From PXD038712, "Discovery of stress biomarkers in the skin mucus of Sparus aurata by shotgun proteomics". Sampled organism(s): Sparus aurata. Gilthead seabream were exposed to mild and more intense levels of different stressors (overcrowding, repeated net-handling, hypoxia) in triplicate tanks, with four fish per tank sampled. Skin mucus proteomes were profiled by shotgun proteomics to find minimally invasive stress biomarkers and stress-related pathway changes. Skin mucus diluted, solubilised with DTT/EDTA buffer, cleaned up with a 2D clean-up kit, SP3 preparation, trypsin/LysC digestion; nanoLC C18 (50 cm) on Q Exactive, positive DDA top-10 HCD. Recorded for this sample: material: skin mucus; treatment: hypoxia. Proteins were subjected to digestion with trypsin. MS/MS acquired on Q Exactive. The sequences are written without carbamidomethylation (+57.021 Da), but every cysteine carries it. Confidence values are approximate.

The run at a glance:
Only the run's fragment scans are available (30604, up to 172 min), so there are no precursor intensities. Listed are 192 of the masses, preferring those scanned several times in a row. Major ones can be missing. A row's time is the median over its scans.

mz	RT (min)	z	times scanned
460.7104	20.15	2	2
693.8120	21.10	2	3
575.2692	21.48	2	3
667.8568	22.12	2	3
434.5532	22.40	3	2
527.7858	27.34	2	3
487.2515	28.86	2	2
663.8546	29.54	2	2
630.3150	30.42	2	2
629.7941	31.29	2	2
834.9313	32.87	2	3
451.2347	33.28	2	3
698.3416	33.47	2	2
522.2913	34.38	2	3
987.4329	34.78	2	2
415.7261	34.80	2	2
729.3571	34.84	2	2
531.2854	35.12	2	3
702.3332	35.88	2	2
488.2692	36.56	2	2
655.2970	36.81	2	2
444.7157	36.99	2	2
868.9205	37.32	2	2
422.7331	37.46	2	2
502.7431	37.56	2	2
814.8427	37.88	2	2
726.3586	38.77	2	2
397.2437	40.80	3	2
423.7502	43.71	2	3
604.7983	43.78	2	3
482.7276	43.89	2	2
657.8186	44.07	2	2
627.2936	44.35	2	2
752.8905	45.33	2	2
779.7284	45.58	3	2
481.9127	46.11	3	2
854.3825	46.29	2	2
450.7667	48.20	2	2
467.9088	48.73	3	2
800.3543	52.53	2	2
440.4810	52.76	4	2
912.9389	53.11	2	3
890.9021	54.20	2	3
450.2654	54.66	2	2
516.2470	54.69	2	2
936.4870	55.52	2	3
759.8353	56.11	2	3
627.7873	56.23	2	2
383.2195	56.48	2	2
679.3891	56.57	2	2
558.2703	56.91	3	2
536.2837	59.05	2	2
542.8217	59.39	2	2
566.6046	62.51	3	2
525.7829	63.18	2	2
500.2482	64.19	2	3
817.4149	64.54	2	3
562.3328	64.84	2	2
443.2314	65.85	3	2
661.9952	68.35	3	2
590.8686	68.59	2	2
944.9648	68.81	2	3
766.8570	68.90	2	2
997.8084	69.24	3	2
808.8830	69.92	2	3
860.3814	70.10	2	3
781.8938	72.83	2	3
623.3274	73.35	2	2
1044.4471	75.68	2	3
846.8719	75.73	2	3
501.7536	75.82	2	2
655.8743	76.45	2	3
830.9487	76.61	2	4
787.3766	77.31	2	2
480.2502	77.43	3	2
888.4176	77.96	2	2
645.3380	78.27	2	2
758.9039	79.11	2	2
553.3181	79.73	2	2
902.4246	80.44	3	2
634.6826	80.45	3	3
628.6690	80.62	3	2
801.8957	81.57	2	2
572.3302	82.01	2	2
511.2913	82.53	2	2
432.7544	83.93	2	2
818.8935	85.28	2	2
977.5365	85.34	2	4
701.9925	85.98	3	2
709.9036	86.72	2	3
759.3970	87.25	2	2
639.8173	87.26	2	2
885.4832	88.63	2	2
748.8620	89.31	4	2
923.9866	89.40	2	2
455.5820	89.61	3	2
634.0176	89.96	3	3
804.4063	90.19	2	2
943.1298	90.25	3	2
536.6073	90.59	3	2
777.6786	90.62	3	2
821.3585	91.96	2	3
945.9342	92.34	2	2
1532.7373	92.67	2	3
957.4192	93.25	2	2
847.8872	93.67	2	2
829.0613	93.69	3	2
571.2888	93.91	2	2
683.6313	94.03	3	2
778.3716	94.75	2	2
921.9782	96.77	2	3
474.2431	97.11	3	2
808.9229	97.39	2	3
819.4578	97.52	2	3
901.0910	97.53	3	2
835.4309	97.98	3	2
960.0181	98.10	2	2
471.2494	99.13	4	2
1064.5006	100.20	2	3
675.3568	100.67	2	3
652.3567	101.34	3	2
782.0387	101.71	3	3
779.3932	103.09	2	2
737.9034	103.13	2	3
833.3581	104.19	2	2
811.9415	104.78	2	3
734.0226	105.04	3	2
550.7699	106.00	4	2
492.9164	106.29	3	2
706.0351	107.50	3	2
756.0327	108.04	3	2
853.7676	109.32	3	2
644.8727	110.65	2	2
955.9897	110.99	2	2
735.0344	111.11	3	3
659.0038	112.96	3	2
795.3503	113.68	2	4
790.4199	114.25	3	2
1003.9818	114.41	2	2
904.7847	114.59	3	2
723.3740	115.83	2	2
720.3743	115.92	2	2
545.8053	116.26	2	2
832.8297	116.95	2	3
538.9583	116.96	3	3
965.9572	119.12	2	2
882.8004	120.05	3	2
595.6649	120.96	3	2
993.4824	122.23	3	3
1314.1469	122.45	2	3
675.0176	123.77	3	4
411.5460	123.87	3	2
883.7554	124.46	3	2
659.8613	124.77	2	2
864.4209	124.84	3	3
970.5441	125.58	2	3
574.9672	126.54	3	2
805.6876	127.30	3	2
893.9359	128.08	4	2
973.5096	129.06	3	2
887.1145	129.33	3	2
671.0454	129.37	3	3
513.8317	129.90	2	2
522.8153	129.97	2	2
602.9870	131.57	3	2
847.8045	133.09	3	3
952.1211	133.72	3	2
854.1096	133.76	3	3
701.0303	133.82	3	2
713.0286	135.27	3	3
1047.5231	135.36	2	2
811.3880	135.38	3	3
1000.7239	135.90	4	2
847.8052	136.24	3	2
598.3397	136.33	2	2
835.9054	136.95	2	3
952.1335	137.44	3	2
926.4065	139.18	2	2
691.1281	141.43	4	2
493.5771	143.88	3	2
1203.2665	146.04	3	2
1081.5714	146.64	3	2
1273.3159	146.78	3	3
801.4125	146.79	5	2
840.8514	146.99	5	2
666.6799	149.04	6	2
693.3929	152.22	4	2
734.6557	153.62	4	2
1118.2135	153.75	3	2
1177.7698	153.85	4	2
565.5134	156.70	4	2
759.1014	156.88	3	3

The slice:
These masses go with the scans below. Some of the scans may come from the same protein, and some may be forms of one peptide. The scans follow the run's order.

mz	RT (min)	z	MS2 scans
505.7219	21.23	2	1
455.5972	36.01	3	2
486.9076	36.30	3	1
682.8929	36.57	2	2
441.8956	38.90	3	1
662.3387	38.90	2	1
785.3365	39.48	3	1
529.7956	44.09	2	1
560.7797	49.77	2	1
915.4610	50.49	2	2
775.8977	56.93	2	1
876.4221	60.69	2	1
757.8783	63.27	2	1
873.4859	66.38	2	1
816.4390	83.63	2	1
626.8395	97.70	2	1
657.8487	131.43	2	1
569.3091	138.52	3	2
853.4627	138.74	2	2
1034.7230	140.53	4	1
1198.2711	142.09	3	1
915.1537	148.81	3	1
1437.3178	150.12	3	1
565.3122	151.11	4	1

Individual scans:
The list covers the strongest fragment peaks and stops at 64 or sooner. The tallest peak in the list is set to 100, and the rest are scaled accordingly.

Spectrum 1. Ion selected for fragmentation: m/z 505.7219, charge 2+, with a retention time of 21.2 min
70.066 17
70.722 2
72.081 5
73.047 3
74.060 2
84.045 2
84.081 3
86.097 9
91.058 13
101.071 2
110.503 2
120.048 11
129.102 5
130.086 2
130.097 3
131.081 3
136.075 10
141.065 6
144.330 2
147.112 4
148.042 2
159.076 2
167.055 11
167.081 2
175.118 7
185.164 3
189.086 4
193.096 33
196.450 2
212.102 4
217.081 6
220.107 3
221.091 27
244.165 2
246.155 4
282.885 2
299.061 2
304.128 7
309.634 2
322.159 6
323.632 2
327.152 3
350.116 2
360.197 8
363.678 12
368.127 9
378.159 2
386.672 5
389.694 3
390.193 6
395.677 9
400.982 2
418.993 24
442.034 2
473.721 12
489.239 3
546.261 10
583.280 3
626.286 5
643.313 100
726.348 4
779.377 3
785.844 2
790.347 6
Best match: GYM[+15.9949]PGENAR
Match confidence: 99%
Fragment ions:
m/z 175.118: y(1) +R
m/z 246.155: y(2) +A
m/z 360.197: y(3) +N
m/z 489.239: y(4) +E
m/z 546.261: y(5) +G
m/z 643.313: y(6) +P
m/z 322.159: y(6)²⁺
m/z 790.347: y(7) +M[+15.9949]
m/z 395.677: y(7)²⁺
m/z 221.091: b(2) +GY
m/z 368.127: b(3) +M[+15.9949]
m/z 626.286: y(6)-NH3
m/z 726.348: y(7)-CH4SO
m/z 363.678: y(7)-CH4SO²⁺
m/z 386.672: y(7)-H2O²⁺
m/z 304.128: b(3)-CH4SO
m/z 350.116: b(3)-H2O
m/z 193.096: a(2)
m/z 473.721: prec-CH4SO²⁺
m/z 70.066: imm. P
m/z 84.045: imm. E-H2O
m/z 136.075: imm. Y

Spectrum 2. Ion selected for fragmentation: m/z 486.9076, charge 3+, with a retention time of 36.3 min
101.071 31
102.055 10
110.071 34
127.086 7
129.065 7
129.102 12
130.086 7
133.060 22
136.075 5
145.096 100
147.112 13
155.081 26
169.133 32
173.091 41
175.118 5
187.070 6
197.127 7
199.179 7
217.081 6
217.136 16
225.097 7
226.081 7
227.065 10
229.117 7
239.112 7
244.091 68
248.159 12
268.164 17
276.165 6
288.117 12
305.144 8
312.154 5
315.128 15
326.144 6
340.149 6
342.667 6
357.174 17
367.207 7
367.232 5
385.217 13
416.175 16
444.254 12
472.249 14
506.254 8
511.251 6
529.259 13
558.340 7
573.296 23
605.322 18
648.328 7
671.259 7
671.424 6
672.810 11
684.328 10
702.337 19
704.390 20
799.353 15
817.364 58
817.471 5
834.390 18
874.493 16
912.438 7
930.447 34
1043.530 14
Best match: TADQLLDETSHTK
Match confidence: 99%
Fragment ions:
m/z 147.112: y(1) +K
m/z 248.159: y(2) +T
m/z 385.217: y(3) +H
m/z 472.249: y(4) +S
m/z 573.296: y(5) +T
m/z 702.337: y(6) +E
m/z 817.364: y(7) +D
m/z 930.447: y(8) +L
m/z 1043.530: y(9) +L
m/z 173.091: b(2) +TA
m/z 288.117: b(3) +D
m/z 416.175: b(4) +Q
m/z 529.259: b(5) +L
m/z 129.102: y(1)-H2O
m/z 130.086: y(1)-NH3
m/z 367.207: y(3)-H2O
m/z 684.328: y(6)-H2O
m/z 342.667: y(6)-H2O²⁺
m/z 799.353: y(7)-H2O
m/z 912.438: y(8)-H2O
m/z 155.081: b(2)-H2O
m/z 511.251: b(5)-H2O
m/z 145.096: a(2)
m/z 187.070: internal-AD
m/z 225.097: internal-SH
m/z 229.117: internal-LD
m/z 239.112: internal-HT
m/z 244.091: internal-DQ
m/z 315.128: internal-ADQ
m/z 326.144: internal-TSH
m/z 357.174: internal-DQL
m/z 101.071: imm. Q
m/z 102.055: imm. E
m/z 110.071: imm. H

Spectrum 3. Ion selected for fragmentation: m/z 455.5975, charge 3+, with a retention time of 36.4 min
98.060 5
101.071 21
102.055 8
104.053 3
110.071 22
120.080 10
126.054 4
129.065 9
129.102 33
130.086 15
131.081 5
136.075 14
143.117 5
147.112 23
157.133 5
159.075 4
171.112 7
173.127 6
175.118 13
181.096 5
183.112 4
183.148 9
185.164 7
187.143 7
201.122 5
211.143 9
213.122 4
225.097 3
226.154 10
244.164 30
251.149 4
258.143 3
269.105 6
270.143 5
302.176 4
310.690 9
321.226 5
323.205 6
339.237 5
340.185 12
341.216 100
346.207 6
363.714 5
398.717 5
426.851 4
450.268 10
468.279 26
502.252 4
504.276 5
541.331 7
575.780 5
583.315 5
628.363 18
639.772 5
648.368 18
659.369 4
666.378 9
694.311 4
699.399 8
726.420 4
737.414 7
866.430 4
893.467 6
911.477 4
Best match: KPLEPTASSLPPK
Match confidence: 99%
Fragment ions:
m/z 147.112: y(1) +K
m/z 244.164: y(2) +P
m/z 341.216: y(3) +P
m/z 171.112: y(3)²⁺
m/z 541.331: y(5) +SL
m/z 628.363: y(6) +S
m/z 699.399: y(7) +A
m/z 226.154: b(2) +KP
m/z 339.237: b(3) +L
m/z 468.279: b(4) +E
m/z 666.378: b(6) +PT
m/z 737.414: b(7) +A
m/z 911.477: b(9) +SS
m/z 129.102: y(1)-H2O
m/z 130.086: y(1)-NH3
m/z 323.205: y(3)-H2O
m/z 321.226: b(3)-H2O
m/z 450.268: b(4)-H2O
m/z 648.368: b(6)-H2O
m/z 893.467: b(9)-H2O
m/z 504.276: b(10)-NH3²⁺
m/z 131.081: internal-AS-CO
m/z 159.075: internal-AS
m/z 173.127: internal-SL-CO
m/z 183.112: internal-SL-H2O
m/z 183.148: internal-PL-CO
m/z 201.122: internal-SL
m/z 211.143: internal-PL
m/z 270.143: internal-PTA
m/z 340.185: internal-PLE
m/z 102.055: imm. E

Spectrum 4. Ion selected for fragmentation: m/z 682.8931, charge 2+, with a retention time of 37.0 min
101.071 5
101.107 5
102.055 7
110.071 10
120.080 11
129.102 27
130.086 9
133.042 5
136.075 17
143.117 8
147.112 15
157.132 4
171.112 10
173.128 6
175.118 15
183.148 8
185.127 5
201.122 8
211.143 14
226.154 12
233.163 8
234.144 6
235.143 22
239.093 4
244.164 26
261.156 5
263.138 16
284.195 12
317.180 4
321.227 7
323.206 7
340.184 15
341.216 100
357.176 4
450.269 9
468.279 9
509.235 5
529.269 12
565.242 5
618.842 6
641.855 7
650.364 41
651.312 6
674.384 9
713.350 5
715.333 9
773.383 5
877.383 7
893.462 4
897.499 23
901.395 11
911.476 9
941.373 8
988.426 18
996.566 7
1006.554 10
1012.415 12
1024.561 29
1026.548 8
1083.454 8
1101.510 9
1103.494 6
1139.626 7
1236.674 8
The same neutral mass as scan 3, in a different charge state. Shared peaks include that scan's b(2), b(4), b(9), y(1), y(2) and y(3).
Best match: KPLEPTASSLPPK
Match confidence: 99%
Fragment ions:
m/z 147.112: y(1) +K
m/z 244.164: y(2) +P
m/z 341.216: y(3) +P
m/z 897.499: y(9)
m/z 1026.548: y(10) +E
m/z 1139.626: y(11) +L
m/z 1236.674: y(12) +P
m/z 618.842: y(12)²⁺
m/z 226.154: b(2) +KP
m/z 468.279: b(4) +LE
m/z 911.476: b(9)
m/z 1024.561: b(10) +L
m/z 129.102: y(1)-H2O
m/z 130.086: y(1)-NH3
m/z 323.206: y(3)-H2O
m/z 321.227: b(3)-H2O
m/z 450.269: b(4)-H2O
m/z 893.462: b(9)-H2O
m/z 1006.554: b(10)-H2O
m/z 101.107: a(1)
m/z 996.566: a(10)
m/z 173.128: internal-SL-CO
m/z 183.148: internal-PL-CO
m/z 201.122: internal-SL
m/z 211.143: internal-PL
m/z 340.184: internal-PLE
m/z 357.176: internal-PTAS
m/z 102.055: imm. E
Likely co-fragmented peptide: VYLSGEGEPAGER, 2+, precursor 682.33. Ions: y(1) 175.118, b(2) 263.138, y(5) 529.269, y(7) 715.333, y(9) 901.395, y(10) 988.426, y(11) 1101.510

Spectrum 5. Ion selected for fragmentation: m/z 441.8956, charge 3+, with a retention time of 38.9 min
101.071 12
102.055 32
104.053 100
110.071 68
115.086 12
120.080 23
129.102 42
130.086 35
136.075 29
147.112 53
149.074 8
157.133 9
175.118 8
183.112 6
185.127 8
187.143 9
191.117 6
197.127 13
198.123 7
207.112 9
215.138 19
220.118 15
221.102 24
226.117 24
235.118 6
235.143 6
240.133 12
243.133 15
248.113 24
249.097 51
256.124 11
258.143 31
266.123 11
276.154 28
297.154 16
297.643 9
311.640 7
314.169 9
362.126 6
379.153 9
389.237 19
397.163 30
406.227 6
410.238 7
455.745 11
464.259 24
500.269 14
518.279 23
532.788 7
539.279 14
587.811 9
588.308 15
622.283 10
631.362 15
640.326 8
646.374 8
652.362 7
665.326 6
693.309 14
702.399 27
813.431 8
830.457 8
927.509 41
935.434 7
Best match: MQHPQALEIEK
Match confidence: 99%
Fragment ions:
m/z 147.112: y(1) +K
m/z 276.154: y(2) +E
m/z 389.237: y(3) +I
m/z 518.279: y(4) +E
m/z 631.362: y(5) +L
m/z 702.399: y(6) +A
m/z 830.457: y(7) +Q
m/z 927.509: y(8) +P
m/z 464.259: y(8)²⁺
m/z 532.788: y(9)²⁺ +H
m/z 397.163: b(3) +MQH
m/z 311.640: b(5)²⁺ +PQ
m/z 693.309: b(6) +A
m/z 935.434: b(8) +LE
m/z 129.102: y(1)-H2O
m/z 130.086: y(1)-NH3
m/z 258.143: y(2)-H2O
m/z 500.269: y(4)-H2O
m/z 813.431: y(7)-NH3
m/z 455.745: y(8)-NH3²⁺
m/z 587.811: y(10)-H2O²⁺
m/z 588.308: y(10)-NH3²⁺
m/z 379.153: b(3)-H2O
m/z 157.133: internal-AL-CO
m/z 185.127: internal-AL
m/z 198.123: internal-PQ-CO
m/z 215.138: internal-LE-CO
m/z 226.117: internal-PQ
m/z 235.118: internal-HP
m/z 243.133: internal-LE
m/z 266.123: internal-QH
m/z 297.154: internal-PQA
m/z 314.169: internal-ALE
m/z 410.238: internal-PQAL
m/z 539.279: internal-PQALE
m/z 652.362: internal-PQALEI
m/z 101.071: imm. Q
m/z 102.055: imm. E
m/z 104.053: imm. M
m/z 110.071: imm. H

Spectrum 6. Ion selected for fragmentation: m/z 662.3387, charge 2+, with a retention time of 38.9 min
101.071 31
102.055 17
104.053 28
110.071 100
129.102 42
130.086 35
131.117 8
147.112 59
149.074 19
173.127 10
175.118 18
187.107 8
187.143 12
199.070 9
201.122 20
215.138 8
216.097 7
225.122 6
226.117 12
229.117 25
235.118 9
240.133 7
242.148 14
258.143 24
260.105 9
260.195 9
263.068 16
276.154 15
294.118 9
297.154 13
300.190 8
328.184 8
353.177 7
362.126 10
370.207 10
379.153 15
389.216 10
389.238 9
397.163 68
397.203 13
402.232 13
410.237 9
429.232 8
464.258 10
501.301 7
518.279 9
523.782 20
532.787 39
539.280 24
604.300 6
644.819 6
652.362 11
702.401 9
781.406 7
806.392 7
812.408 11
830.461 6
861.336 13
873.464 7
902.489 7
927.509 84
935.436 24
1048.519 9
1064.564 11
The same neutral mass as scan 5, in a different charge state and at about the same time. Recurring here: scan 5's y(2), y(3), y(4), y(6), y(7), y(8), y(8)²⁺ and y(9)²⁺.
Best match: MQHPQALEIEK
Match confidence: 99%
Fragment ions:
m/z 147.112: y(1) +K
m/z 276.154: y(2) +E
m/z 389.238: y(3) +I
m/z 518.279: y(4) +E
m/z 702.401: y(6) +AL
m/z 830.461: y(7) +Q
m/z 927.509: y(8) +P
m/z 464.258: y(8)²⁺
m/z 1064.564: y(9) +H
m/z 532.787: y(9)²⁺
m/z 260.105: b(2) +MQ
m/z 397.163: b(3) +H
m/z 806.392: b(7)
m/z 935.436: b(8) +E
m/z 1048.519: b(9) +I
m/z 129.102: y(1)-H2O
m/z 130.086: y(1)-NH3
m/z 258.143: y(2)-H2O
m/z 523.782: y(9)-H2O²⁺
m/z 379.153: b(3)-H2O
m/z 226.117: internal-PQ
m/z 235.118: internal-HP
m/z 297.154: internal-PQA
m/z 410.237: internal-PQAL
m/z 539.280: internal-PQALE
m/z 652.362: internal-PQALEI
m/z 101.071: imm. Q
m/z 102.055: imm. E
m/z 104.053: imm. M
m/z 110.071: imm. H
Likely co-fragmented peptide: IQQLQQSQQSSQVVGPTK, 3+, precursor 662.02. Ions: b(2) 242.148, b(3) 370.207, y(4) 402.232, y(5) 501.301, y(9) 902.489

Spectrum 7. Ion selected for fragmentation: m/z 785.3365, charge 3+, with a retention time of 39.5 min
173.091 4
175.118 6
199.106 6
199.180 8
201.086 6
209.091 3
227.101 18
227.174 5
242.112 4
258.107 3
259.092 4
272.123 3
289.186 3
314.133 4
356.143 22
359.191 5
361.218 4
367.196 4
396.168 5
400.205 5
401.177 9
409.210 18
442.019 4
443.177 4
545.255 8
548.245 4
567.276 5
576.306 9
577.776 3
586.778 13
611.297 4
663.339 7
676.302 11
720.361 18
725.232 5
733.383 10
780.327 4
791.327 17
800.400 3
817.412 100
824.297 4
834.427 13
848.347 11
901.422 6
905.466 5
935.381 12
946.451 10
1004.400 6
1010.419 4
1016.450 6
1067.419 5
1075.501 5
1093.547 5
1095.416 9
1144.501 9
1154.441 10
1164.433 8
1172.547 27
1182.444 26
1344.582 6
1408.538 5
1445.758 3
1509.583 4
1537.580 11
Best match: no reliable match

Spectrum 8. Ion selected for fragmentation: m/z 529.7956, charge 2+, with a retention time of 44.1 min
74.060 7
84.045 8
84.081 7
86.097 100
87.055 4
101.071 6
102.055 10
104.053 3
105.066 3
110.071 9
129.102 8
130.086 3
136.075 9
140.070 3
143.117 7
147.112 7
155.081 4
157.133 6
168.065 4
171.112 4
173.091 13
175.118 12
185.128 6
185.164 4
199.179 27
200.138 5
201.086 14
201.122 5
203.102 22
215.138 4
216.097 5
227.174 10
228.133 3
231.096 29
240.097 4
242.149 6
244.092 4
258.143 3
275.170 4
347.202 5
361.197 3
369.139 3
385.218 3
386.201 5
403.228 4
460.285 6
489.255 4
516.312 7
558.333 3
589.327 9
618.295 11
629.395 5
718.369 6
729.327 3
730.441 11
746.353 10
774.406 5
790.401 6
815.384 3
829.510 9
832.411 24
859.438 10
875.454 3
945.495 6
Best match: ILNEEITAR
Match confidence: 99%
Fragment ions:
m/z 175.118: y(1) +R
m/z 347.202: y(3) +TA
m/z 460.285: y(4) +I
m/z 589.327: y(5) +E
m/z 718.369: y(6) +E
m/z 832.411: y(7) +N
m/z 945.495: y(8) +L
m/z 227.174: b(2) +IL
m/z 815.384: y(7)-NH3
m/z 199.179: a(2)
m/z 74.060: imm. T
m/z 84.045: imm. E-H2O
m/z 86.097: imm. L/I
m/z 87.055: imm. N
m/z 102.055: imm. E
Likely co-fragmented peptide: TEVTILQQK, 2+, precursor 530.31. Ions: y(1) 147.112, b(2) 231.096, y(2) 275.170, y(3) 403.228, y(4) 516.312, y(5) 629.395, y(6) 730.441, y(7) 829.510

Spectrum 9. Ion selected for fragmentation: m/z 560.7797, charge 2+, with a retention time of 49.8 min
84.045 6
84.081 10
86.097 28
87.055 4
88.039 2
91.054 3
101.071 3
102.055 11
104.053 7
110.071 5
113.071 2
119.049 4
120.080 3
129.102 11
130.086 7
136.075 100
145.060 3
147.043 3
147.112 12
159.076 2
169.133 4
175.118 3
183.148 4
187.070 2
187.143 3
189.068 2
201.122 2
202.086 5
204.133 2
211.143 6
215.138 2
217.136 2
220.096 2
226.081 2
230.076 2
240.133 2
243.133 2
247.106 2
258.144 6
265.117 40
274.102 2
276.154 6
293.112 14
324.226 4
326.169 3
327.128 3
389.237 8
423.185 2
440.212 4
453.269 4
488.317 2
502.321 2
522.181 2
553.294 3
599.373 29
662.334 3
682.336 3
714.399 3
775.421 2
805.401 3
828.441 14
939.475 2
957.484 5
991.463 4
Best match: YENDPLLEK
Match confidence: 99%
Fragment ions:
m/z 147.112: y(1) +K
m/z 276.154: y(2) +E
m/z 389.237: y(3) +L
m/z 502.321: y(4) +L
m/z 599.373: y(5) +P
m/z 714.399: y(6) +D
m/z 828.441: y(7) +N
m/z 957.484: y(8) +E
m/z 293.112: b(2) +YE
m/z 522.181: b(4) +ND
m/z 129.102: y(1)-H2O
m/z 130.086: y(1)-NH3
m/z 258.144: y(2)-H2O
m/z 939.475: y(8)-H2O
m/z 265.117: a(2)
m/z 183.148: internal-PL-CO
m/z 211.143: internal-PL
m/z 215.138: internal-LE-CO
m/z 230.076: internal-ND
m/z 243.133: internal-LE
m/z 324.226: internal-PLL
m/z 326.169: internal-DPL
m/z 327.128: internal-NDP
m/z 440.212: internal-NDPL
m/z 453.269: internal-PLLE
m/z 84.045: imm. E-H2O
m/z 84.081: imm. K-NH3
m/z 86.097: imm. L/I
m/z 87.055: imm. N
m/z 88.039: imm. D
m/z 102.055: imm. E
m/z 136.075: imm. Y

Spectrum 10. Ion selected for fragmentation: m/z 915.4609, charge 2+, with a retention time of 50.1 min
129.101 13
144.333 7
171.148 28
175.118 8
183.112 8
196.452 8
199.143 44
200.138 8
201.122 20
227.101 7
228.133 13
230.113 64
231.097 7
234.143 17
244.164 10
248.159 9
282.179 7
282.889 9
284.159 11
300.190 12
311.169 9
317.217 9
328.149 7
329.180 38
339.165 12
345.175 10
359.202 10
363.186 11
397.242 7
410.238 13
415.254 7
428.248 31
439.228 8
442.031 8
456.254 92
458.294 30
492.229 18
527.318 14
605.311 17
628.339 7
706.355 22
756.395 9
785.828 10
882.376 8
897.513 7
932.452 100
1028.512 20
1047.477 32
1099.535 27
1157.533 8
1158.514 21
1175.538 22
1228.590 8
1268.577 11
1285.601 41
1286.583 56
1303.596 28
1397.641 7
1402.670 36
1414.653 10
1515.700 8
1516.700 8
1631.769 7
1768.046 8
Best match: VVTQVQQDPETLEESK
Match confidence: 99%
Fragment ions:
m/z 234.143: y(2) +SK
m/z 363.186: y(3) +E
m/z 492.229: y(4) +E
m/z 605.311: y(5) +L
m/z 706.355: y(6) +T
m/z 932.452: y(8) +PE
m/z 1047.477: y(9) +D
m/z 1175.538: y(10) +Q
m/z 1303.596: y(11) +Q
m/z 1402.670: y(12) +V
m/z 1631.769: y(14) +TQ
m/z 199.143: b(2) +VV
m/z 300.190: b(3) +T
m/z 428.248: b(4) +Q
m/z 527.318: b(5) +V
m/z 129.101: y(1)-H2O
m/z 345.175: y(3)-H2O
m/z 1157.533: y(10)-H2O
m/z 1158.514: y(10)-NH3
m/z 282.179: b(3)-H2O
m/z 410.238: b(4)-H2O
m/z 171.148: a(2)
m/z 183.112: internal-VT-H2O
m/z 200.138: internal-QV-CO
m/z 201.122: internal-VT
m/z 227.101: internal-PE
m/z 228.133: internal-QV
m/z 230.113: internal-TQ
m/z 231.097: internal-ET
m/z 311.169: internal-VTQ-H2O
m/z 328.149: internal-PET
m/z 329.180: internal-VTQ

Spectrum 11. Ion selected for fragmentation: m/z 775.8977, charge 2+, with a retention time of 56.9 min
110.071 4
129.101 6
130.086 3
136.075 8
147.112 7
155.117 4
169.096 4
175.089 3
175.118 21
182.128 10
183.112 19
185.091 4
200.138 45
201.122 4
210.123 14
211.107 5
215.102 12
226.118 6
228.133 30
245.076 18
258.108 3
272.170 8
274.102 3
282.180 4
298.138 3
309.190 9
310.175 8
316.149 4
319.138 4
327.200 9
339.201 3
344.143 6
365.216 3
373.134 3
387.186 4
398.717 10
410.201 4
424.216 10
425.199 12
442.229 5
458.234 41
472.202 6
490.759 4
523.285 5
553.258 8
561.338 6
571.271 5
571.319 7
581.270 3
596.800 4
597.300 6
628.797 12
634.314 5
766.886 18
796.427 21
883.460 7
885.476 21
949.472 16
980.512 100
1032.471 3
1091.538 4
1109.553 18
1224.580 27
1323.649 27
Best match: QVVDEPSPQLPADR
Match confidence: 99%
Fragment ions:
m/z 175.118: y(1) +R
m/z 458.234: y(4) +PAD
m/z 571.319: y(5) +L
m/z 796.427: y(7) +PQ
m/z 398.717: y(7)²⁺
m/z 883.460: y(8) +S
m/z 980.512: y(9) +P
m/z 490.759: y(9)²⁺
m/z 1109.553: y(10) +E
m/z 1224.580: y(11) +D
m/z 1323.649: y(12) +V
m/z 228.133: b(2) +QV
m/z 327.200: b(3) +V
m/z 442.229: b(4) +D
m/z 571.271: b(5) +E
m/z 1091.538: y(10)-H2O
m/z 210.123: b(2)-H2O
m/z 211.107: b(2)-NH3
m/z 309.190: b(3)-H2O
m/z 310.175: b(3)-NH3
m/z 424.216: b(4)-H2O
m/z 425.199: b(4)-NH3
m/z 553.258: b(5)-H2O
m/z 200.138: a(2)
m/z 766.886: prec-H2O²⁺
m/z 169.096: internal-PA
m/z 185.091: internal-PS
m/z 215.102: internal-VD
m/z 226.118: internal-PQ
m/z 245.076: internal-DE
m/z 282.180: internal-LPA
m/z 339.201: internal-PQL
m/z 344.143: internal-VDE
m/z 410.201: internal-PSPQ
m/z 523.285: internal-PSPQL

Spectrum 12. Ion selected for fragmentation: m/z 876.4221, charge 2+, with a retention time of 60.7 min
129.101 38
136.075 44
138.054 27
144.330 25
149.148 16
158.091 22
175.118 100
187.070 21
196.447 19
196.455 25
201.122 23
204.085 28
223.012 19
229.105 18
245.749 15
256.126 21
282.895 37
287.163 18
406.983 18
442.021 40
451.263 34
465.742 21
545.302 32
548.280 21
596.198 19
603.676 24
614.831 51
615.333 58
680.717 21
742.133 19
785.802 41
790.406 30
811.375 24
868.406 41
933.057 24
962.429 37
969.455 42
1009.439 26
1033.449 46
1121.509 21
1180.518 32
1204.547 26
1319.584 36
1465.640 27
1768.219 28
Best match: IYRDLEQCEEQIR
Match confidence: 90%
Fragment ions:
m/z 175.118: y(1) +R
m/z 545.302: y(4) +EQI
m/z 962.429: y(7) +QCE
m/z 1204.547: y(9) +LE
m/z 1319.584: y(10) +D
m/z 548.280: b(4)
m/z 790.406: b(6) +LE
m/z 158.091: y(1)-NH3
m/z 136.075: imm. Y

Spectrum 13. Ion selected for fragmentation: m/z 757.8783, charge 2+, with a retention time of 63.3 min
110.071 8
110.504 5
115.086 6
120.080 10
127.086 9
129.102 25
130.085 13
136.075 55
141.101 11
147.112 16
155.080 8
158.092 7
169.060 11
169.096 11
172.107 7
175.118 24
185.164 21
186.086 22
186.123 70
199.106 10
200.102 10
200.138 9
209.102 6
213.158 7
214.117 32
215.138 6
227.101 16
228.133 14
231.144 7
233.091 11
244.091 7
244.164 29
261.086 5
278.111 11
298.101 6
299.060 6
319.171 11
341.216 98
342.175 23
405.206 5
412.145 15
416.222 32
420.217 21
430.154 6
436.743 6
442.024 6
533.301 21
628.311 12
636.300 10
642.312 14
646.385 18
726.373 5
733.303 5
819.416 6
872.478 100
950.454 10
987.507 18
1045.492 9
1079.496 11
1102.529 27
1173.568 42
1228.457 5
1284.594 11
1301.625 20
Best match: NVQADDPELLTSGR
Match confidence: 99%
Fragment ions:
m/z 175.118: y(1) +R
m/z 319.171: y(3) +SG
m/z 420.217: y(4) +T
m/z 533.301: y(5) +L
m/z 646.385: y(6) +L
m/z 872.478: y(8) +PE
m/z 436.743: y(8)²⁺
m/z 987.507: y(9) +D
m/z 1102.529: y(10) +D
m/z 1173.568: y(11) +A
m/z 1301.625: y(12) +Q
m/z 214.117: b(2) +NV
m/z 342.175: b(3) +Q
m/z 158.092: y(1)-NH3
m/z 1284.594: y(12)-NH3
m/z 642.312: y(12)-H2O²⁺
m/z 186.123: a(2)
m/z 172.107: internal-QA-CO
m/z 199.106: internal-PE-CO
m/z 200.102: internal-QA
m/z 200.138: internal-VQ-CO
m/z 215.138: internal-LT
m/z 227.101: internal-PE
m/z 228.133: internal-VQ
m/z 430.154: internal-QADD

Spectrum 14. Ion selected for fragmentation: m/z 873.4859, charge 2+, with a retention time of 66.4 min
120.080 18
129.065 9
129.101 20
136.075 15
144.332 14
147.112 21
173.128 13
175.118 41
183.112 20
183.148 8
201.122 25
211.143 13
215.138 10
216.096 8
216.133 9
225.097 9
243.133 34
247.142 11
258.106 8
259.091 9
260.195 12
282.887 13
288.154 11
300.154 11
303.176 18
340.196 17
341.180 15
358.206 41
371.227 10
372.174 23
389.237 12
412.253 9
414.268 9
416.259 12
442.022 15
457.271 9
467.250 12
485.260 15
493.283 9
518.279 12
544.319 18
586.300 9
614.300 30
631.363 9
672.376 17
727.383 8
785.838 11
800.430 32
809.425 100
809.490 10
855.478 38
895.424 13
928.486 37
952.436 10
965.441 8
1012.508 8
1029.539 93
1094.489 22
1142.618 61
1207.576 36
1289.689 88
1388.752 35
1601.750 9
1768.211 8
Best match: VTRVFITQQQQIQR at M+1
Match confidence: 90%
Fragment ions:
m/z 175.118: y(1) +R
m/z 303.176: y(2) +Q
m/z 416.259: y(3) +I
m/z 544.319: y(4) +Q
m/z 672.376: y(5) +Q
m/z 800.430: y(6) +Q
m/z 928.486: y(7) +Q
m/z 1029.539: y(8) +T
m/z 1142.618: y(9) +I
m/z 1289.689: y(10) +F
m/z 1388.752: y(11) +V
m/z 201.122: b(2) +VT
m/z 1012.508: y(8)-NH3
m/z 183.112: b(2)-H2O
m/z 340.196: b(3)-NH3
m/z 173.128: a(2)
m/z 215.138: internal-IT
m/z 247.142: internal-VF
m/z 120.080: imm. F

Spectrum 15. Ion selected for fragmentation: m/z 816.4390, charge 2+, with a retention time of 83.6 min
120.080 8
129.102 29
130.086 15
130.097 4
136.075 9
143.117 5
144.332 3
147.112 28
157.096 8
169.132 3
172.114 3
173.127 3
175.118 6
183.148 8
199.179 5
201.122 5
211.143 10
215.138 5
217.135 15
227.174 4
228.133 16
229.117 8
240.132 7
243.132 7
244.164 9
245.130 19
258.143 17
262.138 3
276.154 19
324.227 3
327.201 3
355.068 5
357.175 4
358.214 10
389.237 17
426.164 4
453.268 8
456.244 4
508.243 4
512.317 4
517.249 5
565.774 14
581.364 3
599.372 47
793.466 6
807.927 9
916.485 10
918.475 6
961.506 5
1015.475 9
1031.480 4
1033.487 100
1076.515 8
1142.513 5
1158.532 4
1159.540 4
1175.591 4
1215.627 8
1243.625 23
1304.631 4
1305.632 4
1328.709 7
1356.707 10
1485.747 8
Relative to scan 9, this peptide measures about 511.32 Da heavier. Shared peaks include scan 9's y(1), y(2), y(3) and y(5). Shifted by that mass: that scan's b(4) to 1033.487 (b(8) here).
Best match: ELIRYENDPLLEK
Match confidence: 99%
Fragment ions:
m/z 147.112: y(1) +K
m/z 276.154: y(2) +E
m/z 389.237: y(3) +L
m/z 599.372: y(5) +PL
m/z 243.132: b(2) +EL
m/z 512.317: b(4) +IR
m/z 1033.487: b(8)
m/z 517.249: b(8)²⁺
m/z 565.774: b(9)²⁺ +P
m/z 1243.625: b(10) +L
m/z 1356.707: b(11) +L
m/z 1485.747: b(12) +E
m/z 129.102: y(1)-H2O
m/z 130.086: y(1)-NH3
m/z 258.143: y(2)-H2O
m/z 581.364: y(5)-H2O
m/z 1015.475: b(8)-H2O
m/z 508.243: b(8)-H2O²⁺
m/z 215.138: a(2)
m/z 1215.627: a(10)
m/z 1328.709: a(11)
m/z 183.148: internal-PL-CO
m/z 199.179: internal-LI-CO
m/z 211.143: internal-PL
m/z 227.174: internal-LI
m/z 324.227: internal-PLL
m/z 453.268: internal-PLLE
m/z 136.075: imm. Y

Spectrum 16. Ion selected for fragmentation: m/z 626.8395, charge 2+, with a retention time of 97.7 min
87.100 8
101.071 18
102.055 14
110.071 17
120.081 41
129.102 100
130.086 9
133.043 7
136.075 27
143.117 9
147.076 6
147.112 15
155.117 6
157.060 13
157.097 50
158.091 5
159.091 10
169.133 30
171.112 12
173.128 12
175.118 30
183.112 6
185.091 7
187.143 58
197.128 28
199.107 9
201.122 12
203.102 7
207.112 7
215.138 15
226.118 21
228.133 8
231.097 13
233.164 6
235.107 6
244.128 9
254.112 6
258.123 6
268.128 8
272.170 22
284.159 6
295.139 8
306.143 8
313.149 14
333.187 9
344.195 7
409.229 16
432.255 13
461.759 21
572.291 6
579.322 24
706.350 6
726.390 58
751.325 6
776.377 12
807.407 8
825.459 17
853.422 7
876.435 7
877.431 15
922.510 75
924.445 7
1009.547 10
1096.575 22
Best match: GVSSPVFFVASR
Match confidence: 99%
Fragment ions:
m/z 175.118: y(1) +R
m/z 333.187: y(3) +AS
m/z 432.255: y(4) +V
m/z 579.322: y(5) +F
m/z 726.390: y(6) +F
m/z 825.459: y(7) +V
m/z 922.510: y(8) +P
m/z 461.759: y(8)²⁺
m/z 1009.547: y(9) +S
m/z 1096.575: y(10) +S
m/z 157.097: b(2) +GV
m/z 244.128: b(3) +S
m/z 158.091: y(1)-NH3
m/z 226.118: b(3)-H2O
m/z 313.149: b(4)-H2O
m/z 129.102: a(2)
m/z 143.117: internal-VA-CO
m/z 169.133: internal-PV-CO
m/z 171.112: internal-VA
m/z 185.091: internal-SP
m/z 197.128: internal-PV
m/z 284.159: internal-SPV
m/z 344.195: internal-PVF
m/z 120.081: imm. F

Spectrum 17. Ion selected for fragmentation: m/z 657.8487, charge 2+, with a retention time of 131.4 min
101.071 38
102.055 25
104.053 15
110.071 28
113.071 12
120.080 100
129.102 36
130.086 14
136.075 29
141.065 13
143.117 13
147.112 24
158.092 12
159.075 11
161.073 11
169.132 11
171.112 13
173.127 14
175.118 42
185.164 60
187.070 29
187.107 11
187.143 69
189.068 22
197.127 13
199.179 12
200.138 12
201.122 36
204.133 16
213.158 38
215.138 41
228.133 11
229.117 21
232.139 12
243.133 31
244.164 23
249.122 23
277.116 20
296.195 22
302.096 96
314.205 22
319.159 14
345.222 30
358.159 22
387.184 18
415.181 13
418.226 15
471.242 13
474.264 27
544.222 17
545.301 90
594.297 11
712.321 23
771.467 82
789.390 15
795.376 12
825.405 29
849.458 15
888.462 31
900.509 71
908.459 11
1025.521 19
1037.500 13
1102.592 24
Best match: ADDLELIAELGR
Match confidence: 99%
Fragment ions:
m/z 175.118: y(1) +R
m/z 232.139: y(2) +G
m/z 345.222: y(3) +L
m/z 474.264: y(4) +E
m/z 545.301: y(5) +A
m/z 771.467: y(7) +LI
m/z 900.509: y(8) +E
m/z 187.070: b(2) +AD
m/z 302.096: b(3) +D
m/z 415.181: b(4) +L
m/z 544.222: b(5) +E
m/z 158.092: y(1)-NH3
m/z 159.075: a(2)
m/z 387.184: a(4)
m/z 358.159: internal-DLE
m/z 471.242: internal-DLEL
m/z 102.055: imm. E

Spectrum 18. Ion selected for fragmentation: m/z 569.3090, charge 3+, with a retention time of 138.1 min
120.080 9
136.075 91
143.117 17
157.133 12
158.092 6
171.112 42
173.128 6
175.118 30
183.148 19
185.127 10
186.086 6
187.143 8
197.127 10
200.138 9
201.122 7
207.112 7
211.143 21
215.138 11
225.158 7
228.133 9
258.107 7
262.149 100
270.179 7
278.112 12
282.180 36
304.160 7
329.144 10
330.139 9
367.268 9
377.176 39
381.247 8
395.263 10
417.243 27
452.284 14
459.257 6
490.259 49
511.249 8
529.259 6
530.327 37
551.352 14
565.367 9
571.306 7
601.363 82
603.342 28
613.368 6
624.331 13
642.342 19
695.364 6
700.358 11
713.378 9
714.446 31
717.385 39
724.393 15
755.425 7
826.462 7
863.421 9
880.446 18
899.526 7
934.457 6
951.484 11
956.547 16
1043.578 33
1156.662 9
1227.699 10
Best match: ITVQEALAYNLIDSR
Match confidence: 99%
Fragment ions:
m/z 175.118: y(1) +R
m/z 262.149: y(2) +S
m/z 377.176: y(3) +D
m/z 490.259: y(4) +I
m/z 603.342: y(5) +L
m/z 717.385: y(6) +N
m/z 880.446: y(7) +Y
m/z 951.484: y(8) +A
m/z 215.138: b(2) +IT
m/z 571.306: b(5) +VQE
m/z 642.342: b(6) +A
m/z 755.425: b(7) +L
m/z 826.462: b(8) +A
m/z 158.092: y(1)-NH3
m/z 700.358: y(6)-NH3
m/z 863.421: y(7)-NH3
m/z 934.457: y(8)-NH3
m/z 197.127: b(2)-H2O
m/z 624.331: b(6)-H2O
m/z 187.143: a(2)
m/z 157.133: internal-AL-CO
m/z 173.128: internal-TV-CO
m/z 185.127: internal-AL
m/z 200.138: internal-VQ-CO
m/z 201.122: internal-TV
m/z 228.133: internal-VQ
m/z 258.107: internal-QE
m/z 278.112: internal-YN
m/z 329.144: internal-QEA
m/z 136.075: imm. Y
Likely co-fragmented peptide: VAVPLAISGGQIAILER, 3+, precursor 569.68. Ions: b(2) 171.112, b(3) 270.179, y(2) 304.160, y(3) 417.243, y(4) 530.327, b(6) 551.352, y(5) 601.363, y(6) 714.446, y(8) 899.526, y(9) 956.547, y(10) 1043.578, y(11) 1156.662, y(12) 1227.699

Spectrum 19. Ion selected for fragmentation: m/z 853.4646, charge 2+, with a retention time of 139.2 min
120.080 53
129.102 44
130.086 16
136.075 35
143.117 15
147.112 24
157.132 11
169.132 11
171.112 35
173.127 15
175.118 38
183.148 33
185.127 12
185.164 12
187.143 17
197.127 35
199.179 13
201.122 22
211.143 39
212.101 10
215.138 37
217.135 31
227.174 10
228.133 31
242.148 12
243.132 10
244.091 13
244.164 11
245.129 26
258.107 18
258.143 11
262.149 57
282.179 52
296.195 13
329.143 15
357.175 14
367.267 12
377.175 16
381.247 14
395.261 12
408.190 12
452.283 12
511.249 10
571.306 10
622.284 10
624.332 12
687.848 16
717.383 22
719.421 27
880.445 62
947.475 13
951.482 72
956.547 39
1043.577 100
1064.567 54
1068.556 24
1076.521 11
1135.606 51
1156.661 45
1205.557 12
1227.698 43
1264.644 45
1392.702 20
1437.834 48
The same neutral mass as scan 18, at another charge. Shared peaks include scan 18's b(2), b(5), y(1), y(2), y(3), y(6), y(7) and y(8).
Best match: ITVQEALAYNLIDSR
Match confidence: 90%
Fragment ions:
m/z 175.118: y(1) +R
m/z 262.149: y(2) +S
m/z 377.175: y(3) +D
m/z 717.383: y(6) +NLI
m/z 880.445: y(7) +Y
m/z 951.482: y(8) +A
m/z 1064.567: y(9) +L
m/z 1135.606: y(10) +A
m/z 1264.644: y(11) +E
m/z 1392.702: y(12) +Q
m/z 215.138: b(2) +IT
m/z 571.306: b(5) +VQE
m/z 687.848: y(12)-H2O²⁺
m/z 197.127: b(2)-H2O
m/z 296.195: b(3)-H2O
m/z 624.332: b(6)-H2O
m/z 187.143: a(2)
m/z 329.143: internal-QEA
m/z 357.175: internal-VQE
m/z 136.075: imm. Y
Likely co-fragmented peptide: VAVPLAISGGQIAILER, 2+, precursor 854.01. Ions: b(2) 171.112, y(9) 956.547, y(10) 1043.577, y(11) 1156.661, y(12) 1227.698, y(14) 1437.834

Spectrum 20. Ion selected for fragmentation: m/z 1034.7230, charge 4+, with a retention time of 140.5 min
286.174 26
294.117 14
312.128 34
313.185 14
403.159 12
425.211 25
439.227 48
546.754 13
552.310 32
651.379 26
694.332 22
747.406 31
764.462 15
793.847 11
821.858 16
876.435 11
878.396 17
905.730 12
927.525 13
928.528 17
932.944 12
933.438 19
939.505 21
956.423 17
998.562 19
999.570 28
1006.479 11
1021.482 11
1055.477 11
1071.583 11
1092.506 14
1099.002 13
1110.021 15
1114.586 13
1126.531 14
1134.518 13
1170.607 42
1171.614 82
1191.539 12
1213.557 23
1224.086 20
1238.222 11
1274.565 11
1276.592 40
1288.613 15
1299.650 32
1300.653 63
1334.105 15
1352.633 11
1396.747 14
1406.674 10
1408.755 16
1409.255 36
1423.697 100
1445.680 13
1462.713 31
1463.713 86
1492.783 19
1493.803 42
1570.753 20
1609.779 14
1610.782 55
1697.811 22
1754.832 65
Best match: SSHISLNTHDSGSFNGLNASTGDEHFPISGIFDTTTESR
Match confidence: 90%
Fragment ions:
m/z 694.332: y(6)
m/z 956.423: y(8) +FD
m/z 1126.531: y(10) +GI
m/z 1213.557: y(11) +S
m/z 1423.697: y(13) +PI
m/z 1570.753: y(14) +F
m/z 1055.477: y(19)²⁺
m/z 1099.002: y(20)²⁺ +S
m/z 1134.518: y(21)²⁺ +A
m/z 1191.539: y(22)²⁺ +N
m/z 1276.592: y(24)²⁺ +GL
m/z 312.128: b(3) +SSH
m/z 425.211: b(4) +I
m/z 1092.506: b(10)
m/z 546.754: b(10)²⁺
m/z 1406.674: y(13)-NH3
m/z 294.117: b(3)-H2O

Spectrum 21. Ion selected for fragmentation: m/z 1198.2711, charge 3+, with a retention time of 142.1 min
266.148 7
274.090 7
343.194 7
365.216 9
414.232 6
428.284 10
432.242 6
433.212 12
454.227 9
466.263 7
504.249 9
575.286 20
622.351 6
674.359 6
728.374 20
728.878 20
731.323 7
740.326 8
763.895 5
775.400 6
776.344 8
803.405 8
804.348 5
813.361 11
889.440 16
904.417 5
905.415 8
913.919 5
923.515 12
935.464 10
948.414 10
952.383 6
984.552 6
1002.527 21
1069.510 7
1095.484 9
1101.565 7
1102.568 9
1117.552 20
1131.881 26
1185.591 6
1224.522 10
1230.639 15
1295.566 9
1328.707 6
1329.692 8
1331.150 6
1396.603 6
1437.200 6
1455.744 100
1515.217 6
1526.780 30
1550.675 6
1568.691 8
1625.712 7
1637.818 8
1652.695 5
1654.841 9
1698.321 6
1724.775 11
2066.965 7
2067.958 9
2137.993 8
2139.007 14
Best match: YAGQYEHVFEATTAGVTLQAPQLDINTVAAGGGSR
Match confidence: 90%
Fragment ions:
m/z 433.212: y(5)
m/z 504.249: y(6) +A
m/z 575.286: y(7) +A
m/z 674.359: y(8) +V
m/z 775.400: y(9) +T
m/z 889.440: y(10) +N
m/z 1002.527: y(11) +I
m/z 1117.552: y(12) +D
m/z 1230.639: y(13) +L
m/z 1455.744: y(15) +PQ
m/z 728.374: y(15)²⁺
m/z 1526.780: y(16) +A
m/z 763.895: y(16)²⁺
m/z 1654.841: y(17) +Q
m/z 948.414: b(8)
m/z 1095.484: b(9) +F
m/z 1224.522: b(10) +E
m/z 1295.566: b(11) +A
m/z 1396.603: b(12) +T
m/z 1568.691: b(14) +TA
m/z 1625.712: b(15) +G
m/z 813.361: b(15)²⁺
m/z 1724.775: b(16) +V
m/z 2066.965: b(19) +TLQ
m/z 2137.993: b(20) +A
m/z 1069.510: b(20)²⁺
m/z 740.326: b(13)-H2O²⁺
m/z 1550.675: b(14)-H2O
m/z 804.348: b(15)-H2O²⁺
m/z 904.417: b(17)-H2O²⁺
m/z 343.194: internal-TLQ
m/z 414.232: internal-TLQA
m/z 454.227: internal-PQLD
m/z 728.878: y(15)²⁺ 13C
m/z 2067.958: b(19) 13C
m/z 2139.007: b(20) 13C

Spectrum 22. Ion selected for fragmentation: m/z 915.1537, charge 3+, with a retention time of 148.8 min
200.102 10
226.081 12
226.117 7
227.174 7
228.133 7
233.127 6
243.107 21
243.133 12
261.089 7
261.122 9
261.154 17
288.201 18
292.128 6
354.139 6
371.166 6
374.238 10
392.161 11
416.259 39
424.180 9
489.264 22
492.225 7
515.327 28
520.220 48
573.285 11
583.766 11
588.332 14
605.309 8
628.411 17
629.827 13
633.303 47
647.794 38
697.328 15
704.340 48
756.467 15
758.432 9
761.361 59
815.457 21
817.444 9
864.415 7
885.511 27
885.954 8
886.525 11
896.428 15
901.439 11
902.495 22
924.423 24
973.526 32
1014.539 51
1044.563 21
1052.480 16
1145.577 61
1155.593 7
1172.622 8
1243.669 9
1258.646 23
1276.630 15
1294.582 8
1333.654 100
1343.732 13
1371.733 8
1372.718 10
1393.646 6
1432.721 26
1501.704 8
Best match: KLIDNDMALMLLEAQAASGGIVDLNK
Match confidence: 99%
Fragment ions:
m/z 261.154: y(2) +NK
m/z 374.238: y(3) +L
m/z 489.264: y(4) +D
m/z 588.332: y(5) +V
m/z 758.432: y(7) +GI
m/z 815.457: y(8) +G
m/z 902.495: y(9) +S
m/z 973.526: y(10) +A
m/z 1044.563: y(11) +A
m/z 1172.622: y(12) +Q
m/z 901.439: b(8)
m/z 573.285: b(10)²⁺ +LM
m/z 1258.646: b(11) +L
m/z 629.827: b(11)²⁺
m/z 1371.733: b(12) +L
m/z 885.954: b(16)²⁺
m/z 1155.593: y(12)-NH3
m/z 1343.732: a(12)
m/z 228.133: internal-GGI

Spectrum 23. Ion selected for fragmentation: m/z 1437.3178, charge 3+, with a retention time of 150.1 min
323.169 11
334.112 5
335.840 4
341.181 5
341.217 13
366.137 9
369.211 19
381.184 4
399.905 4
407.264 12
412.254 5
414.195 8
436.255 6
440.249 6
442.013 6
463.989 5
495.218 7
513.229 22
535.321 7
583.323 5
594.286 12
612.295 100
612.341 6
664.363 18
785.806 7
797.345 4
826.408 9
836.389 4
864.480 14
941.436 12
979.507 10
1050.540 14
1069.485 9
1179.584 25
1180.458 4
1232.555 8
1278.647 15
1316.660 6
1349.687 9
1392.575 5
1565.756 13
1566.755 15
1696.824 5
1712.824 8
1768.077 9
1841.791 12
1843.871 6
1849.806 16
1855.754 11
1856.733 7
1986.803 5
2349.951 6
Best match: AGDPTAVPPQLFNEDQYCGNYEMFSEAVEADTVEQFLK
Match confidence: 90%
Fragment ions:
m/z 407.264: y(3) +FLK
m/z 535.321: y(4) +Q
m/z 664.363: y(5) +E
m/z 864.480: y(7) +TV
m/z 979.507: y(8) +D
m/z 1050.540: y(9) +A
m/z 1179.584: y(10) +E
m/z 1278.647: y(11) +V
m/z 1349.687: y(12) +A
m/z 1565.756: y(14) +SE
m/z 1712.824: y(15) +F
m/z 1849.806: y(31)²⁺
m/z 513.229: b(6)
m/z 612.295: b(7) +V
m/z 495.218: b(6)-H2O
m/z 594.286: b(7)-H2O
m/z 323.169: internal-PPQ
m/z 369.211: internal-PTAV
m/z 436.255: internal-PPQL
m/z 583.323: internal-PPQLF
m/z 1566.755: y(14) 13C

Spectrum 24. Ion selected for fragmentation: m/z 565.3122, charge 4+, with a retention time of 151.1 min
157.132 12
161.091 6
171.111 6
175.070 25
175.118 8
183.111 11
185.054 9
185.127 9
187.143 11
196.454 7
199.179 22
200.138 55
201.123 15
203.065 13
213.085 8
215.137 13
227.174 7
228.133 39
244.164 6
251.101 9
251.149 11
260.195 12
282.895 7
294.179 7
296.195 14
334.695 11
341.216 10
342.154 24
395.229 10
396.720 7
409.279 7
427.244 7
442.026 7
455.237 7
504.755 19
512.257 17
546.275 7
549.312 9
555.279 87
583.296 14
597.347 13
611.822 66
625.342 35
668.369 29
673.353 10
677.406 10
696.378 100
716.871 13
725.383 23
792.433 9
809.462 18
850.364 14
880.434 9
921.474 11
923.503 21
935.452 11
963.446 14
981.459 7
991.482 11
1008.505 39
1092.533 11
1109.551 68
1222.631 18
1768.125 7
Best match: FGHLGLAINLITSEDRFNLK
Match confidence: 99%
Fragment ions:
m/z 260.195: y(2) +LK
m/z 677.406: y(5) +RFN
m/z 792.433: y(6) +D
m/z 396.720: y(6)²⁺
m/z 921.474: y(7) +E
m/z 1008.505: y(8) +S
m/z 504.755: y(8)²⁺
m/z 1109.551: y(9) +T
m/z 555.279: y(9)²⁺
m/z 1222.631: y(10) +I
m/z 611.822: y(10)²⁺
m/z 668.369: y(11)²⁺ +L
m/z 725.383: y(12)²⁺ +N
m/z 342.154: b(3) +FGH
m/z 455.237: b(4) +L
m/z 512.257: b(5) +G
m/z 625.342: b(6) +L
m/z 696.378: b(7) +A
m/z 809.462: b(8) +I
m/z 923.503: b(9) +N
m/z 991.482: y(8)-NH3
m/z 1092.533: y(9)-NH3
m/z 546.275: y(9)-H2O²⁺
m/z 716.871: y(12)-NH3²⁺
m/z 427.244: a(4)
m/z 597.347: a(6)
m/z 157.132: internal-LA-CO
m/z 171.111: internal-LG
m/z 185.127: internal-LA
m/z 187.143: internal-IT-CO
m/z 199.179: internal-LI-CO
m/z 200.138: internal-IN-CO
m/z 215.137: internal-IT
m/z 227.174: internal-LI
m/z 228.133: internal-IN
m/z 251.149: internal-HL
m/z 341.216: internal-INL

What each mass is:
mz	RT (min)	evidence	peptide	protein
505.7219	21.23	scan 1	GYM[+15.9949]PGENAR	Envoplakin-like (A0A671TZM8)
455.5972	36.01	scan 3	KPLEPTASSLPPK	Envoplakin-like (A0A671TZM8)
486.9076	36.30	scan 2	TADQLLDETSHTK	Envoplakin-like (A0A671TZM8)
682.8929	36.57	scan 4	KPLEPTASSLPPK	Envoplakin-like (A0A671TZM8)
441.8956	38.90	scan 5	MQHPQALEIEK	Envoplakin-like (A0A671TZM8)
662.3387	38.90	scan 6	MQHPQALEIEK	Envoplakin-like (A0A671TZM8)
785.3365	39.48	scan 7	no label	-
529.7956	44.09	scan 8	ILNEEITAR	Envoplakin-like (A0A671TZM8)
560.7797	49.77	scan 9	YENDPLLEK	Envoplakin-like (A0A671TZM8)
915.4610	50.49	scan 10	VVTQVQQDPETLEESK	Envoplakin-like (A0A671TZM8)
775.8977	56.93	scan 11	QVVDEPSPQLPADR	MAP2K6
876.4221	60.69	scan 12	IYRDLEQCEEQIR	Envoplakin-like (A0A671TZM8)
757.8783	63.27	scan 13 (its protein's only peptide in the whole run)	NVQADDPELLTSGR	pcmtl (rests on one peptide)
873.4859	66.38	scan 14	VTRVFITQQQQIQR at M+1	Envoplakin-like (A0A671TZM8)
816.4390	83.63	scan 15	ELIRYENDPLLEK	Envoplakin-like (A0A671TZM8)
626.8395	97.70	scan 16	GVSSPVFFVASR	OPLAH
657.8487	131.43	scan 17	ADDLELIAELGR	MAP2K6
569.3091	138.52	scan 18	ITVQEALAYNLIDSR	Envoplakin-like (A0A671TZM8)
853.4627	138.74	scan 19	ITVQEALAYNLIDSR	Envoplakin-like (A0A671TZM8)
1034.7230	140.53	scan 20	SSHISLNTHDSGSFNGLNASTGDEHFPISGIFDTTTESR	Envoplakin-like (A0A671TZM8)
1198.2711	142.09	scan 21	YAGQYEHVFEATTAGVTLQAPQLDINTVAAGGGSR	OPLAH
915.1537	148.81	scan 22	KLIDNDMALMLLEAQAASGGIVDLNK	Envoplakin-like (A0A671TZM8)
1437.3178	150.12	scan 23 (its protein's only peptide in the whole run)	AGDPTAVPPQLFNEDQYCGNYEMFSEAVEADTVEQFLK	SH3BGRL3 (rests on one peptide)
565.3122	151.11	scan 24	FGHLGLAINLITSEDRFNLK	RNA helicase (A0A671Z2Y9)

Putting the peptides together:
- Scans 1, 2, 3, 4, 5, 6, 8, 9, 10, 12, 14, 15, 18, 19, 20 and 22: 13 peptides of Envoplakin-like (LOC115575925, A0A671TZM8). These scans cover residues 130-140, 208-220, 271-283, 576-589, 817-832, 995-1007, 1073-1081, 1473-1511, 1521-1546, 1597-1605 and 1626-1653 of its 1709 residues.
- Scans 11 and 17: 2 peptides of mitogen-activated protein kinase kinase (MAP2K6, A0A671YP90). These scans cover residues 52-63 and 271-284 of its 336 residues.
- Scans 16 and 21: 2 peptides of 5-oxoprolinase, ATP-hydrolysing (OPLAH, A0A671WEW8). These scans cover residues 330-364 and 859-870 of its 1307 residues.